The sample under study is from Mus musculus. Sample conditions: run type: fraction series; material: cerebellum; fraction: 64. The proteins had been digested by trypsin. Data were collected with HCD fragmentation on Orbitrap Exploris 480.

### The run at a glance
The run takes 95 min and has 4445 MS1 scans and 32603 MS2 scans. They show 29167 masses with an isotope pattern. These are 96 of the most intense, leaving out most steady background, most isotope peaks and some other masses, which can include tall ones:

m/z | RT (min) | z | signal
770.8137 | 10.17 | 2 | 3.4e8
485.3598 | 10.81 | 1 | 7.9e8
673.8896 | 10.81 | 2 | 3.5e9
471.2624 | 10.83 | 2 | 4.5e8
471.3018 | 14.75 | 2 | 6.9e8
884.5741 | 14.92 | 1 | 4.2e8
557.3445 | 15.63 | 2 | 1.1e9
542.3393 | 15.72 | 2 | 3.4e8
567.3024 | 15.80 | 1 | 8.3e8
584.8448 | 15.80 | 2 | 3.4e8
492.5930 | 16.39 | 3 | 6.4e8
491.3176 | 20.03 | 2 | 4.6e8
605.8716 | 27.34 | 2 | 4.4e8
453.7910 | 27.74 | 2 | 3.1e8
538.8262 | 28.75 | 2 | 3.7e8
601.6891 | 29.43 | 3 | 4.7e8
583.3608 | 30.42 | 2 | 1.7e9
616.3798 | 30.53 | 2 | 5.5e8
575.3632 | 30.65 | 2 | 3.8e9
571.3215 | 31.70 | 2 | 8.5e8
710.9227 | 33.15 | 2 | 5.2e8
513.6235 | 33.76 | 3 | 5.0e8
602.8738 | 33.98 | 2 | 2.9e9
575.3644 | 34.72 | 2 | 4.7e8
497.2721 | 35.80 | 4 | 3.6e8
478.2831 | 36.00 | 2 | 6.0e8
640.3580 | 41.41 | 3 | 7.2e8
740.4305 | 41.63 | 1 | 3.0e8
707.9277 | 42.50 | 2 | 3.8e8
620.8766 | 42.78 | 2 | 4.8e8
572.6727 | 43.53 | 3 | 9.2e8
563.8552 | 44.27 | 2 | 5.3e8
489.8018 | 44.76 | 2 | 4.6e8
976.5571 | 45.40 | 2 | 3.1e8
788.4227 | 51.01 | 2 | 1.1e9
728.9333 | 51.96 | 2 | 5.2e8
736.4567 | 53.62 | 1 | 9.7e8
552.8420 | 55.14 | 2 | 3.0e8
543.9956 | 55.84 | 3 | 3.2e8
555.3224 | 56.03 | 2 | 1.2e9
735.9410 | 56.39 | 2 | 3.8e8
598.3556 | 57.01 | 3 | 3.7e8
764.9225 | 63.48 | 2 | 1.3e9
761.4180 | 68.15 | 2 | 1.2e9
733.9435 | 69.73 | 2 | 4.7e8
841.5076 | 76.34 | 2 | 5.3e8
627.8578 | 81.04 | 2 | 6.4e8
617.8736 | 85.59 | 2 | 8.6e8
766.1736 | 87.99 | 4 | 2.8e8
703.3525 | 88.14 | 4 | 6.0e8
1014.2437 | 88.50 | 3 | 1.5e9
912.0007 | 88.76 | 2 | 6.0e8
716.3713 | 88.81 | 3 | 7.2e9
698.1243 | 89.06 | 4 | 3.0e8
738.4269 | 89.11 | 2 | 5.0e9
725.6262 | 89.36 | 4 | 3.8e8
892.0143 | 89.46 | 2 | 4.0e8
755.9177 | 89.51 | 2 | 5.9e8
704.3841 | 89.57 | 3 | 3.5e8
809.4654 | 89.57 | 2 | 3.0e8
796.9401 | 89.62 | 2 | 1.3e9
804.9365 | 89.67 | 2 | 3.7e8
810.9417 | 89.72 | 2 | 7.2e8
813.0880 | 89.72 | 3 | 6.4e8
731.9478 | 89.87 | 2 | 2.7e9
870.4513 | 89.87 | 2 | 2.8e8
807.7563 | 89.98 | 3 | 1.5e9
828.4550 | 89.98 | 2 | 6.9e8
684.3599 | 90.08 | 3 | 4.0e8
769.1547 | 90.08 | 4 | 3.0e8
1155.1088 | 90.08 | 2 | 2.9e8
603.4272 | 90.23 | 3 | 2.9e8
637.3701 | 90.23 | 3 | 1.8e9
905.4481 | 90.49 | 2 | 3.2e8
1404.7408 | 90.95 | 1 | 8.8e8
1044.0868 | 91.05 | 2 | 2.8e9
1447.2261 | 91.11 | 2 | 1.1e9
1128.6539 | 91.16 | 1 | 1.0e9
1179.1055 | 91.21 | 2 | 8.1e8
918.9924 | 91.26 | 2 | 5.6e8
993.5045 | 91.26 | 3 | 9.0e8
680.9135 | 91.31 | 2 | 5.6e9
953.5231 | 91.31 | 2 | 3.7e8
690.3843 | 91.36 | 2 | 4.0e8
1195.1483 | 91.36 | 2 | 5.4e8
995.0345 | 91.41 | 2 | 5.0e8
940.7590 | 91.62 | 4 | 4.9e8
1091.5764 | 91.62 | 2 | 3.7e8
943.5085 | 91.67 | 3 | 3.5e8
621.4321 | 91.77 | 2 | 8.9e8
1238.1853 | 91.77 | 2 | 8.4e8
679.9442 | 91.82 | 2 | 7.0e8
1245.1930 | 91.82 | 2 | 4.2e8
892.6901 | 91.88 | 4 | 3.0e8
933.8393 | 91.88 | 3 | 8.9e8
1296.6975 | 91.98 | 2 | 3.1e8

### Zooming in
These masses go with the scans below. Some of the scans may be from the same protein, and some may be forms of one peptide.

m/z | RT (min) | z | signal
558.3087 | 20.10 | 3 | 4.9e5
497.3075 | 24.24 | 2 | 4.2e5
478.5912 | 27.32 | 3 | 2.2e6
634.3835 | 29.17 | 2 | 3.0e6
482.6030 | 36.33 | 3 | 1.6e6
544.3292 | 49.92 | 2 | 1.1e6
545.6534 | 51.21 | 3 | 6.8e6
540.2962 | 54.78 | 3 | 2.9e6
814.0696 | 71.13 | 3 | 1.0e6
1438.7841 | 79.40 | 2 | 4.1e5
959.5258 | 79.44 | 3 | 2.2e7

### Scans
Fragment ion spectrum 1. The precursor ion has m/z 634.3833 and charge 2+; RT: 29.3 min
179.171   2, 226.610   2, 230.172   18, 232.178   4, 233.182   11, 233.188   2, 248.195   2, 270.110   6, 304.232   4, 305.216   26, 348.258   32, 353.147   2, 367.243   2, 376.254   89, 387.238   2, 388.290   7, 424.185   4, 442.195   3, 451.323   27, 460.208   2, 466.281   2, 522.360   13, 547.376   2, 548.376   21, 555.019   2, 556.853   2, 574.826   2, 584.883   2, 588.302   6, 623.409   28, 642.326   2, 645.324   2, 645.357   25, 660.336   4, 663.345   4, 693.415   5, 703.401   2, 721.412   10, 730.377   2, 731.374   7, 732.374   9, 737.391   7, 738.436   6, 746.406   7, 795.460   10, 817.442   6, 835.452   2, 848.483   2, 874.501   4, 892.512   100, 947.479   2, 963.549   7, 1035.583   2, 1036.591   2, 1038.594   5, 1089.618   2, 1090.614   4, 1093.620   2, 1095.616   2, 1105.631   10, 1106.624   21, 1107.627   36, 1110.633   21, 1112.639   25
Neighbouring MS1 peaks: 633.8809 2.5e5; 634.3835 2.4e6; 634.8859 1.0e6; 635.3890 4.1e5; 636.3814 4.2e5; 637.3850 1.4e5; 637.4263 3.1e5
Peak identities: 451.323 is y(1), 522.360 is y(2), 623.409 is y(3), 738.436 is y(4), 795.460 is y(5), 892.512 is y(6), 376.254 is b(1), 645.357 is b(4), 746.406 is b(5), 817.442 is b(6), 721.412 is y(4)-NH3, 874.501 is y(6)-H2O, 348.258 is a(1), 270.110 is internal PGD, 442.195 is internal PGDTA, 305.216 is cleaved tag
Leading candidate: (+304.21)-APGDTAK(+304.21)
Confidence in the match: secure, 99%

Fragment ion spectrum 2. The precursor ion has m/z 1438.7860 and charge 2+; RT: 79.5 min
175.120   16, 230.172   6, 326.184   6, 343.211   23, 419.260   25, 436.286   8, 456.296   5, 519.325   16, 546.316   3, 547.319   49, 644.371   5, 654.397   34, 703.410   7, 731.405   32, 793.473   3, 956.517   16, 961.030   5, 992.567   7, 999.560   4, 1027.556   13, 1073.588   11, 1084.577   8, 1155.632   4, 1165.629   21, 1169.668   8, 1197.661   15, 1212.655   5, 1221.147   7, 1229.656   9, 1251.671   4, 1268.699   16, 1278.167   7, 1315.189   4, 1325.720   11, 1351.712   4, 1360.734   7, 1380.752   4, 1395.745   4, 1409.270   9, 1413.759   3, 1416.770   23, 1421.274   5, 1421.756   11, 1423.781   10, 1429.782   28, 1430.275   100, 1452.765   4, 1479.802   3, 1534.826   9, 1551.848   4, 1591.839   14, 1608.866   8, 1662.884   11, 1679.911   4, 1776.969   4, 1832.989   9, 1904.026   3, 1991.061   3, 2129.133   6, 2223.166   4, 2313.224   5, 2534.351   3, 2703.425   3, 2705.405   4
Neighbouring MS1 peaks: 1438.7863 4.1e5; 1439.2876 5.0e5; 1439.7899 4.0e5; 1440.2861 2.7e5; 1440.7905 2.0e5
Peak identities: 175.120 is y(1), 343.211 is y(3), 456.296 is y(4), 654.397 is y(6), 1551.848 is y(16), 1608.866 is y(17), 1679.911 is y(18), 961.030 is y(21)^2, 1073.588 is y(23)^2, 1165.629 is y(25)^2, 1229.656 is y(26)^2, 419.260 is b(1), 547.319 is b(2), 644.371 is b(3), 731.405 is b(4), 956.517 is b(6), 1027.556 is b(7), 1084.577 is b(8), 1197.661 is b(9), 1268.699 is b(10), 1325.720 is b(11), 1479.802 is b(13), 2223.166 is b(21), 2534.351 is b(24), 326.184 is y(3)-NH3, 793.473 is y(7)-NH3, 992.567 is y(10)-NH3, 1155.632 is y(11)-NH3, 1212.655 is y(12)-NH3, 1380.752 is y(14)-NH3, 1534.826 is y(16)-NH3, 1591.839 is y(17)-NH3, 1662.884 is y(18)-NH3, 1832.989 is y(20)-NH3, 1904.026 is y(21)-NH3, 2129.133 is y(23)-NH3, 2313.224 is y(25)-NH3, 1221.147 is y(26)-NH3^2, 1251.671 is b(10)-NH3, 519.325 is a(2), 703.410 is a(4), 999.560 is a(7), 1169.668 is a(9), 1429.782 is p-H2O^2, 1430.275 is p-NH3^2
Leading candidate: (+304.21)-NQPSPQAGLAGPGPAGYGAARPTIPAR
Confidence in the match: secure, 99%

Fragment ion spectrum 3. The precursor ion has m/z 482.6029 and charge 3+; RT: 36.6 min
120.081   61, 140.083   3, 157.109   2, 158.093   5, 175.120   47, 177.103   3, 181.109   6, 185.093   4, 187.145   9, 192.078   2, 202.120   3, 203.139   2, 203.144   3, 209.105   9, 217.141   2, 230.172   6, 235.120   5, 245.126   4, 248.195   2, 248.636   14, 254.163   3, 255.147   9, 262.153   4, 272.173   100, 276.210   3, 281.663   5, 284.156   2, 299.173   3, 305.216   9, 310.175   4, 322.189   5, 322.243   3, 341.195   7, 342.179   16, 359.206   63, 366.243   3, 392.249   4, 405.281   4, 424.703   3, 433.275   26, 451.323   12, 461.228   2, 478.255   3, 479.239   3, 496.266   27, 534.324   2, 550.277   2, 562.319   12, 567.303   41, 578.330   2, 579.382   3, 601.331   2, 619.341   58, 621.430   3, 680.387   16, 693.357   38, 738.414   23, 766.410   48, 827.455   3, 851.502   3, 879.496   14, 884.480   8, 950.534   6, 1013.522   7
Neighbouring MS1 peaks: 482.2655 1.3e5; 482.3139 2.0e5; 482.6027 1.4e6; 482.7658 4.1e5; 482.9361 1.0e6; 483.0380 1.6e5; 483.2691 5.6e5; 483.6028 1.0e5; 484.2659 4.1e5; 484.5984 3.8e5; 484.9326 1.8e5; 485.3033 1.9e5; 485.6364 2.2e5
Peak identities: 175.120 is y(1), 262.153 is y(2), 359.206 is y(3), 496.266 is y(4), 248.636 is y(4)^2, 567.303 is y(5), 284.156 is y(5)^2, 680.387 is y(6), 827.455 is y(7), 884.480 is y(8), 1013.522 is y(9), 433.275 is b(1), 562.319 is b(2), 619.341 is b(3), 766.410 is b(4), 879.496 is b(5), 950.534 is b(6), 157.109 is y(1)-H2O, 158.093 is y(1)-NH3, 245.126 is y(2)-NH3, 341.195 is y(3)-H2O, 342.179 is y(3)-NH3, 478.255 is y(4)-H2O, 479.239 is y(4)-NH3, 550.277 is y(5)-NH3, 601.331 is b(3)-H2O, 405.281 is a(1), 534.324 is a(2), 738.414 is a(4), 851.502 is a(5), 181.109 is internal AH-CO, 185.093 is internal PS, 209.105 is internal AH, 235.120 is internal HP, 322.189 is internal LAH, 120.081 is imm(F), 305.216 is cleaved tag
Leading candidate: (+304.21)-QEGFLAHPSR
Confidence in the match: secure, 99%

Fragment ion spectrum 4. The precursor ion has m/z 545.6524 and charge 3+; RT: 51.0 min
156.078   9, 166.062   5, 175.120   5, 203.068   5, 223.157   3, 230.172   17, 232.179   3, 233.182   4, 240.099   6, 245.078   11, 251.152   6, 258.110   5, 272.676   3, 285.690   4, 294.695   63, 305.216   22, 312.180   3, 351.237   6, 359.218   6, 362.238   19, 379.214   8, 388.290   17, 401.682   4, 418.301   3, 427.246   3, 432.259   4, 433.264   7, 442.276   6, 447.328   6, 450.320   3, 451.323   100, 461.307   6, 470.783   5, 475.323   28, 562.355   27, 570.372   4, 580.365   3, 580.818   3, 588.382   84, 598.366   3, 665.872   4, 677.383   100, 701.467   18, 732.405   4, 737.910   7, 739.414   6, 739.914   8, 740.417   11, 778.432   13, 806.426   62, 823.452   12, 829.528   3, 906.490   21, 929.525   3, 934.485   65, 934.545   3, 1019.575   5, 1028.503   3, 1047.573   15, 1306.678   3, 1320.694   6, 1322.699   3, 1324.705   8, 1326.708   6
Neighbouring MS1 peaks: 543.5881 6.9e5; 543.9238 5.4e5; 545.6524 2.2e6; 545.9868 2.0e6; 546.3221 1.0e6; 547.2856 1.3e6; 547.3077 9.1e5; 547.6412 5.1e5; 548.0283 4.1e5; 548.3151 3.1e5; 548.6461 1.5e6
Peak identities: 451.323 is y(1), 588.382 is y(2), 294.695 is y(2)^2, 701.467 is y(3), 351.237 is y(3)^2, 829.528 is y(4), 580.818 is y(7)^2, 362.238 is b(1), 475.323 is b(2), 562.355 is b(3), 677.383 is b(4), 806.426 is b(5), 934.485 is b(6), 1047.573 is b(7), 570.372 is y(2)-H2O, 470.783 is y(5)-H2O^2, 447.328 is a(2), 778.432 is a(5), 906.490 is a(6), 1019.575 is a(7), 203.068 is internal SD, 223.157 is internal IH-CO, 240.099 is internal EQ-H2O, 245.078 is internal DE, 251.152 is internal IH, 258.110 is internal EQ, 379.214 is internal QIH, 305.216 is cleaved tag
Leading candidate: (+304.21)-GLSDEQIHK(+304.21)
Confidence in the match: secure, 99%

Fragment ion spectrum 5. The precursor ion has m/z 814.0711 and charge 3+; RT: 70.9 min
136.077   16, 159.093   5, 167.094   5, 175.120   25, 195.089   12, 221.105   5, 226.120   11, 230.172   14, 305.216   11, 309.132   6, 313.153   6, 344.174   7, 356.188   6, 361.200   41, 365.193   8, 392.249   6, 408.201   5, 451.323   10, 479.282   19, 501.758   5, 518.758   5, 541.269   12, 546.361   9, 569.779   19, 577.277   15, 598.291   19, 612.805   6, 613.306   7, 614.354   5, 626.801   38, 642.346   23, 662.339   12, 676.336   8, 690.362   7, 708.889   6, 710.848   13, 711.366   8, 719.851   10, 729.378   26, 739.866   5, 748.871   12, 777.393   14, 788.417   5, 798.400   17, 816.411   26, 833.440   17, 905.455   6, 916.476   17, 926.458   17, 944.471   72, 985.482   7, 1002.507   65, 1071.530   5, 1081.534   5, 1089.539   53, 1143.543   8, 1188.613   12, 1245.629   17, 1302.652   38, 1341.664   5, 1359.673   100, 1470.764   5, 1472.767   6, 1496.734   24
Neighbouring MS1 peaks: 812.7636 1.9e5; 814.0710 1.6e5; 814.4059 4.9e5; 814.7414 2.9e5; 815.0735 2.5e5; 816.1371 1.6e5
Peak identities: 175.120 is y(1), 361.200 is y(2), 577.277 is y(4), 690.362 is y(5), 777.393 is y(6), 905.455 is y(7), 1002.507 is y(8), 501.758 is y(8)^2, 1089.539 is y(9), 1188.613 is y(10), 1245.629 is y(11), 1302.652 is y(12), 1359.673 is y(13), 1496.734 is y(14), 748.871 is y(14)^2, 392.249 is b(1), 479.282 is b(2), 642.346 is b(3), 729.378 is b(4), 816.411 is b(5), 944.471 is b(6), 1081.534 is b(7), 541.269 is b(7)^2, 569.779 is b(8)^2, 598.291 is b(9)^2, 626.801 is b(10)^2, 676.336 is b(11)^2, 719.851 is b(12)^2, 344.174 is y(2)-NH3, 985.482 is y(8)-NH3, 1071.530 is y(9)-H2O, 1341.664 is y(13)-H2O, 739.866 is y(14)-H2O^2, 711.366 is b(4)-H2O, 798.400 is b(5)-H2O, 926.458 is b(6)-H2O, 710.848 is b(12)-H2O^2, 614.354 is a(3), 788.417 is a(5), 916.476 is a(6), 167.094 is internal HG-CO, 195.089 is internal HG, 226.120 is internal PQ, 309.132 is internal HGGG, 313.153 is internal SPQ, 136.077 is imm(Y), 159.093 is imm(W), 305.216 is cleaved tag
Leading candidate: (+304.21)-SSYSSQHGGGVSPQSLSEWR
Confidence in the match: secure, 99%

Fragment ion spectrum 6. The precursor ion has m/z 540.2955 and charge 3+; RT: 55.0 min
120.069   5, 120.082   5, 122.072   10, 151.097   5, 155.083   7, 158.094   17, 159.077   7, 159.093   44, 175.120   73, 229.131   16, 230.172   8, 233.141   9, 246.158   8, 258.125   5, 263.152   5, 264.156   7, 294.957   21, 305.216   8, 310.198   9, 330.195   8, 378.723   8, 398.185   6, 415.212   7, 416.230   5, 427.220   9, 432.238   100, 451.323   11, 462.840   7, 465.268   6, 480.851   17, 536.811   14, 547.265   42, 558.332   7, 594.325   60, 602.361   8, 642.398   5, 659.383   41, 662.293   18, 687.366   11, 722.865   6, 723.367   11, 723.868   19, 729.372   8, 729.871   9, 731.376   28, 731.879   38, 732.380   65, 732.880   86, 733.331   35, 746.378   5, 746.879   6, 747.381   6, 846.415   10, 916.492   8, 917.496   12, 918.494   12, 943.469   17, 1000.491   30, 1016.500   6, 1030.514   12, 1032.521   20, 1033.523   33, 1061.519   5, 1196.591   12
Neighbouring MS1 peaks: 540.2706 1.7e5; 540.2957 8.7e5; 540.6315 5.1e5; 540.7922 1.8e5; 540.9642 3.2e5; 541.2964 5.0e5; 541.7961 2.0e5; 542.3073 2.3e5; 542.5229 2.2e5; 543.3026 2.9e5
Peak identities: 175.120 is y(1), 246.158 is y(2), 432.238 is y(3), 547.265 is y(4), 662.293 is y(5), 733.331 is y(6), 846.415 is y(7), 943.469 is y(8), 1000.491 is y(9), 310.198 is b(3)^2, 536.811 is b(8)^2, 594.325 is b(9)^2, 687.366 is b(10)^2, 158.094 is y(1)-NH3, 229.131 is y(2)-NH3, 415.212 is y(3)-NH3, 1196.591 is y(11)-NH3, 602.361 is b(3)-NH3, 659.383 is b(4)-NH3, 330.195 is b(4)-NH3^2, 378.723 is b(5)-NH3^2, 155.083 is internal GP, 258.125 is internal WA, 159.093 is imm(W), 305.216 is cleaved tag
Leading candidate: (+304.21)-TGRGPLADDWAR
Confidence in the match: secure, 99%

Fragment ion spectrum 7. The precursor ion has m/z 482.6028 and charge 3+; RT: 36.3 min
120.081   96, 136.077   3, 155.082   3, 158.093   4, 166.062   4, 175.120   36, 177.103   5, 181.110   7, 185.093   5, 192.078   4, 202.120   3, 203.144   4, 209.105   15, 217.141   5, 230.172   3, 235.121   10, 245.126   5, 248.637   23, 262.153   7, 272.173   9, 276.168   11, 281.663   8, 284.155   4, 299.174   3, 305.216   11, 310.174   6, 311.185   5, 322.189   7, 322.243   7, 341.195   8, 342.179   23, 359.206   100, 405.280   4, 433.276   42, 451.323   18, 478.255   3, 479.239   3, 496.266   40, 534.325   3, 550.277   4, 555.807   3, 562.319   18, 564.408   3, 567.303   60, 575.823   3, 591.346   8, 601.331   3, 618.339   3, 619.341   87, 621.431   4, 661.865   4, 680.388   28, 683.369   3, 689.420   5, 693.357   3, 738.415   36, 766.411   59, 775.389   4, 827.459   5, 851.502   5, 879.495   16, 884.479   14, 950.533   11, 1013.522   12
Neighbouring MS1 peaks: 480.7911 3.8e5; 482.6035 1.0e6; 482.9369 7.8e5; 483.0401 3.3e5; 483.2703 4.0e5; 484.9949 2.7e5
The same precursor as scan 3 and at about the same time. Shared peaks include scan 3's y(4), y(4)^2, y(5), y(5)^2, y(6), y(7), y(8) and y(9).
Peak identities: 175.120 is y(1), 262.153 is y(2), 359.206 is y(3), 496.266 is y(4), 248.637 is y(4)^2, 567.303 is y(5), 284.155 is y(5)^2, 680.388 is y(6), 827.459 is y(7), 884.479 is y(8), 1013.522 is y(9), 433.276 is b(1), 562.319 is b(2), 619.341 is b(3), 766.411 is b(4), 879.495 is b(5), 950.533 is b(6), 158.093 is y(1)-NH3, 245.126 is y(2)-NH3, 341.195 is y(3)-H2O, 342.179 is y(3)-NH3, 478.255 is y(4)-H2O, 479.239 is y(4)-NH3, 550.277 is y(5)-NH3, 601.331 is b(3)-H2O, 405.280 is a(1), 534.325 is a(2), 591.346 is a(3), 738.415 is a(4), 851.502 is a(5), 181.110 is internal AH-CO, 185.093 is internal PS, 209.105 is internal AH, 235.121 is internal HP, 322.189 is internal LAH, 120.081 is imm(F), 305.216 is cleaved tag
Leading candidate: (+304.21)-QEGFLAHPSR
Confidence in the match: secure, 99%

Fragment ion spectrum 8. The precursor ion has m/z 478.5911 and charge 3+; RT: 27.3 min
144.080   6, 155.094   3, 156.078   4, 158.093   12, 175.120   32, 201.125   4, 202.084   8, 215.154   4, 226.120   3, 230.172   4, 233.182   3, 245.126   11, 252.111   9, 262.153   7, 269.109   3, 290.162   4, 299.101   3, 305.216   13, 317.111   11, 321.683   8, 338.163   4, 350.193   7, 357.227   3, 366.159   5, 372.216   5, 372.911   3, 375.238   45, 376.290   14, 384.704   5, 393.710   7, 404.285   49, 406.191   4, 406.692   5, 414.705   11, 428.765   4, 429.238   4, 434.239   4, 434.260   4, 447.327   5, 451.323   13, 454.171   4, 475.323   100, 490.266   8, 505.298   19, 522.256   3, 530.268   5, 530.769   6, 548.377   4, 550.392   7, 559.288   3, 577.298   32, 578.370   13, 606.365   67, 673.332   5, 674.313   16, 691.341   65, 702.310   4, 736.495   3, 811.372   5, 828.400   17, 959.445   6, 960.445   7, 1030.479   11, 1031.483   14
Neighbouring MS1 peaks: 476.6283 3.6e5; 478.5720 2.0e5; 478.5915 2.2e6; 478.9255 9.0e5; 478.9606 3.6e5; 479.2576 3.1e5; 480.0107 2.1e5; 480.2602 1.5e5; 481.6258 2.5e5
Peak identities: 175.120 is y(1), 262.153 is y(2), 375.238 is y(3), 490.266 is y(4), 577.298 is y(5), 691.341 is y(6), 828.400 is y(7), 414.705 is y(7)^2, 959.445 is y(8), 1030.479 is y(9), 404.285 is b(1), 475.323 is b(2), 606.365 is b(3), 372.216 is b(4)^2, 429.238 is b(5)^2, 530.268 is b(7)^2, 158.093 is y(1)-NH3, 245.126 is y(2)-NH3, 357.227 is y(3)-H2O, 559.288 is y(5)-H2O, 673.332 is y(6)-H2O, 674.313 is y(6)-NH3, 811.372 is y(7)-NH3, 406.191 is y(7)-NH3^2, 376.290 is a(1), 447.327 is a(2), 578.370 is a(3), 201.125 is internal LS, 202.084 is internal NS, 252.111 is internal HN, 269.109 is internal MH, 299.101 is internal NSD-H2O, 317.111 is internal NSD, 454.171 is internal HNSD, 305.216 is cleaved tag, 530.769 is b(7)^2 isotope
Leading candidate: (+304.21)-VAMHNSDLSR
Confidence in the match: secure, 99%

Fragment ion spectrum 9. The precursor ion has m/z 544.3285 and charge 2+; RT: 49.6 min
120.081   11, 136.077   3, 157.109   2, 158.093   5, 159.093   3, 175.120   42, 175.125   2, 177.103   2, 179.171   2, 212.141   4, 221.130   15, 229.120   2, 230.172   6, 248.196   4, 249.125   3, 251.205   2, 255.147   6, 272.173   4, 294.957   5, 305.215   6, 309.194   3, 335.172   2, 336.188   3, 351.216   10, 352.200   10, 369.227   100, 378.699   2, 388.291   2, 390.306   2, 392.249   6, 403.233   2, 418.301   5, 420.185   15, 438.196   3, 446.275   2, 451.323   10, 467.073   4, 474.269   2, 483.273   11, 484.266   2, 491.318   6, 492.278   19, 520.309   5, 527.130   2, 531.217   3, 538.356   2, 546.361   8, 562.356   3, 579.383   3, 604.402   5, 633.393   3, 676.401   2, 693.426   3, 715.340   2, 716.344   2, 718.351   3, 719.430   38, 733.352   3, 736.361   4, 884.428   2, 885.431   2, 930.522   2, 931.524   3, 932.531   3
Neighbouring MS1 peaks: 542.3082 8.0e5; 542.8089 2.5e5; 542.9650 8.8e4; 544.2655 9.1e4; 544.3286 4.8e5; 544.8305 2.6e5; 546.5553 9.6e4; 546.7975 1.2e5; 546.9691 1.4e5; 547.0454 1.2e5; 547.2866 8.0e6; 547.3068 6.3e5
Peak identities: 175.120 is y(1), 272.173 is y(2), 369.227 is y(3), 392.249 is b(1), 491.318 is b(2), 604.402 is b(3), 719.430 is b(4), 157.109 is y(1)-H2O, 158.093 is y(1)-NH3, 255.147 is y(2)-NH3, 351.216 is y(3)-H2O, 352.200 is y(3)-NH3, 229.120 is internal LD, 305.215 is cleaved tag
Leading candidate: (+304.21)-SVLDPPR
Confidence in the match: probable, 85%
Not ruled out: something else [outside chance, 15%]

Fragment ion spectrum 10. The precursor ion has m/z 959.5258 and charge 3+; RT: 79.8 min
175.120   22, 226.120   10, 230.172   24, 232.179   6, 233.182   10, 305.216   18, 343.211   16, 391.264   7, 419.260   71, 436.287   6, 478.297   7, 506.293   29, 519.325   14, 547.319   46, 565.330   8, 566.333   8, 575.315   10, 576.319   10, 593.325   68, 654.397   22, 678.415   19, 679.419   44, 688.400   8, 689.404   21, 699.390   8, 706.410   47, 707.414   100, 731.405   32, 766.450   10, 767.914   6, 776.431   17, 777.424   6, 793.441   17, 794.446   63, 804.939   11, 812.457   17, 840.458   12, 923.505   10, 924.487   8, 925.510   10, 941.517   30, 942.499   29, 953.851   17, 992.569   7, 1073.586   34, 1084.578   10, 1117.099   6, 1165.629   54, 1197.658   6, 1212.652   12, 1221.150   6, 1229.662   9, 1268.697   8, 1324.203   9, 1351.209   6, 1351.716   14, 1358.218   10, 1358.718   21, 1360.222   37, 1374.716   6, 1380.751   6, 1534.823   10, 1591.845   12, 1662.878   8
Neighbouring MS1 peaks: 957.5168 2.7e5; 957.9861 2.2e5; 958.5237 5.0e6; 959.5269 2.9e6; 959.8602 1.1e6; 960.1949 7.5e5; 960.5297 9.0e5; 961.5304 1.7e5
Same neutral mass as scan 2, in a different charge state and at about the same time. Shared peaks include that scan's b(8), b(9), b(10), y(1), y(3), y(6), y(23)^2 and y(25)^2.
Peak identities: 175.120 is y(1), 343.211 is y(3), 654.397 is y(6), 699.390 is y(14)^2, 776.431 is y(16)^2, 804.939 is y(17)^2, 840.458 is y(18)^2, 925.510 is y(20)^2, 1073.586 is y(23)^2, 1117.099 is y(24)^2, 1165.629 is y(25)^2, 777.424 is y(25)^3, 419.260 is b(1), 547.319 is b(2), 731.405 is b(4), 1084.578 is b(8), 1197.658 is b(9), 1268.697 is b(10), 992.569 is y(10)-NH3, 1212.652 is y(12)-NH3, 1380.751 is y(14)-NH3, 1534.823 is y(16)-NH3, 767.914 is y(16)-NH3^2, 1591.845 is y(17)-NH3, 1662.878 is y(18)-NH3, 1221.150 is y(26)-NH3^2, 391.264 is a(1), 519.325 is a(2), 953.851 is p-NH3^3, 226.120 is internal QP, 305.216 is cleaved tag
Leading candidate: (+304.21)-NQPSPQAGLAGPGPAGYGAARPTIPAR
Confidence in the match: secure, 99%

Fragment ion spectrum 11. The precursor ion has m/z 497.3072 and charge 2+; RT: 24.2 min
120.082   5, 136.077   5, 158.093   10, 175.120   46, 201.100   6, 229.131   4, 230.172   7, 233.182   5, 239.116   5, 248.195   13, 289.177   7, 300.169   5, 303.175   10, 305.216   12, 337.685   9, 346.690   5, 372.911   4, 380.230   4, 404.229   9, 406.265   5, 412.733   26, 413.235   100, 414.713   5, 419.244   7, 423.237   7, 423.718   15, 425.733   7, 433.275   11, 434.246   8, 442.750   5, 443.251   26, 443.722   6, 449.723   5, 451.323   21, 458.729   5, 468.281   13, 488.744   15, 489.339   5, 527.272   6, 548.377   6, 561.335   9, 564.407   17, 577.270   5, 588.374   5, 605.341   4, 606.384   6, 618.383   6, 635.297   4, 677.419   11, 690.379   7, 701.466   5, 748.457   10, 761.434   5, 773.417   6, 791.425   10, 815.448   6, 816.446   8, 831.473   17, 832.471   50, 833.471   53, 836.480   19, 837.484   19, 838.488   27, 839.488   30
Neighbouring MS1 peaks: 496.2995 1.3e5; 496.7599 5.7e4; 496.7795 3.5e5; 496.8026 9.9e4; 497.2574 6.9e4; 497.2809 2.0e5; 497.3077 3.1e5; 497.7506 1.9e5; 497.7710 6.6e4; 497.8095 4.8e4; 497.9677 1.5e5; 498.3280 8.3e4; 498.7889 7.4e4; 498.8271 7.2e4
Peak identities: 175.120 is y(1), 406.265 is b(1), 606.384 is b(3), 677.419 is b(4), 748.457 is b(5), 158.093 is y(1)-NH3, 229.131 is y(2)-NH3, 300.169 is y(3)-NH3, 588.374 is b(3)-H2O, 305.216 is cleaved tag
Leading candidate: (+304.21)-TLSAAAR
Confidence in the match: probable, 90%

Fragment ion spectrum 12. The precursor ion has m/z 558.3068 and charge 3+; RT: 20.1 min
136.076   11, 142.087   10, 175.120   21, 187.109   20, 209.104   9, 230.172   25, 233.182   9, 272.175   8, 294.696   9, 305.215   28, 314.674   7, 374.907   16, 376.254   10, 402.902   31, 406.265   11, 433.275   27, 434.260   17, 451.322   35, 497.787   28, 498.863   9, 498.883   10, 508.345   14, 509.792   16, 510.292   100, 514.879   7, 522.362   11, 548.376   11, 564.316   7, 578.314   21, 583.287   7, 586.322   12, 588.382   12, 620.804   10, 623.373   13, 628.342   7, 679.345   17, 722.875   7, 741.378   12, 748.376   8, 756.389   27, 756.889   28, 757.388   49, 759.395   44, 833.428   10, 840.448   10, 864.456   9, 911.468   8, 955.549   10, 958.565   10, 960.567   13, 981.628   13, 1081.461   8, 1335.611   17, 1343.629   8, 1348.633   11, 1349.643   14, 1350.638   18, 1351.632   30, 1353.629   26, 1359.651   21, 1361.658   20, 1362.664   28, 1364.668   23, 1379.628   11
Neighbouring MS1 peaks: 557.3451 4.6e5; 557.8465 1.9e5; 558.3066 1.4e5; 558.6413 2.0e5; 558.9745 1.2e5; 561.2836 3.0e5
Peak identities: 451.322 is y(1), 508.345 is y(2), 623.373 is y(3), 497.787 is y(6)^2, 433.275 is b(1), 564.316 is b(2), 679.345 is b(3), 583.287 is b(7)^2, 305.215 is cleaved tag
Leading candidate: (+304.21)-QMDTNRDGK(+304.21)
Confidence in the match: probable, 90%

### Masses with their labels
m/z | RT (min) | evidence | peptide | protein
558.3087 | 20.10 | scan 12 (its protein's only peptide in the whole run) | (+304.21)-QMDTNRDGK(+304.21) | Ncald (rests on one peptide)
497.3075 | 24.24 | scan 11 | (+304.21)-TLSAAAR | Dlg5
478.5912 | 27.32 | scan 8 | (+304.21)-VAMHNSDLSR | Dlg5
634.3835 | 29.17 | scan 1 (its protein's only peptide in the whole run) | (+304.21)-APGDTAK(+304.21) | Pex19 (rests on one peptide)
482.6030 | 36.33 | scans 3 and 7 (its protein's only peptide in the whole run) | (+304.21)-QEGFLAHPSR | Etv1 (rests on one peptide)
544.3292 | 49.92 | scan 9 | (+304.21)-SVLDPPR | Rnf25
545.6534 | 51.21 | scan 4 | (+304.21)-GLSDEQIHK(+304.21) | Rnf25
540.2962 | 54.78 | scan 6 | (+304.21)-TGRGPLADDWAR | Pitpnm1
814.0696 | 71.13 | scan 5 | (+304.21)-SSYSSQHGGGVSPQSLSEWR | Pitpnm1
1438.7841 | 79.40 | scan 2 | (+304.21)-NQPSPQAGLAGPGPAGYGAARPTIPAR | Synj1
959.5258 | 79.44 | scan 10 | (+304.21)-NQPSPQAGLAGPGPAGYGAARPTIPAR | Synj1

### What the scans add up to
- Scans 4 and 9: 2 peptides of E3 ubiquitin-protein ligase RNF25 (Rnf25, Q9QZR0). These scans cover residues 87-95 and 332-338 of its 456 residues.
- Scans 5 and 6: 2 peptides of Membrane-associated phosphatidylinositol transfer protein 1 (Pitpnm1, O35954). These scans cover residues 167-178 and 315-334 of its 1243 residues.
- Scans 8 and 11: 2 peptides of Disks large homolog 5 (Dlg5, E9Q9R9). These scans cover residues 328-337 and 1681-1687 of its 1921 residues.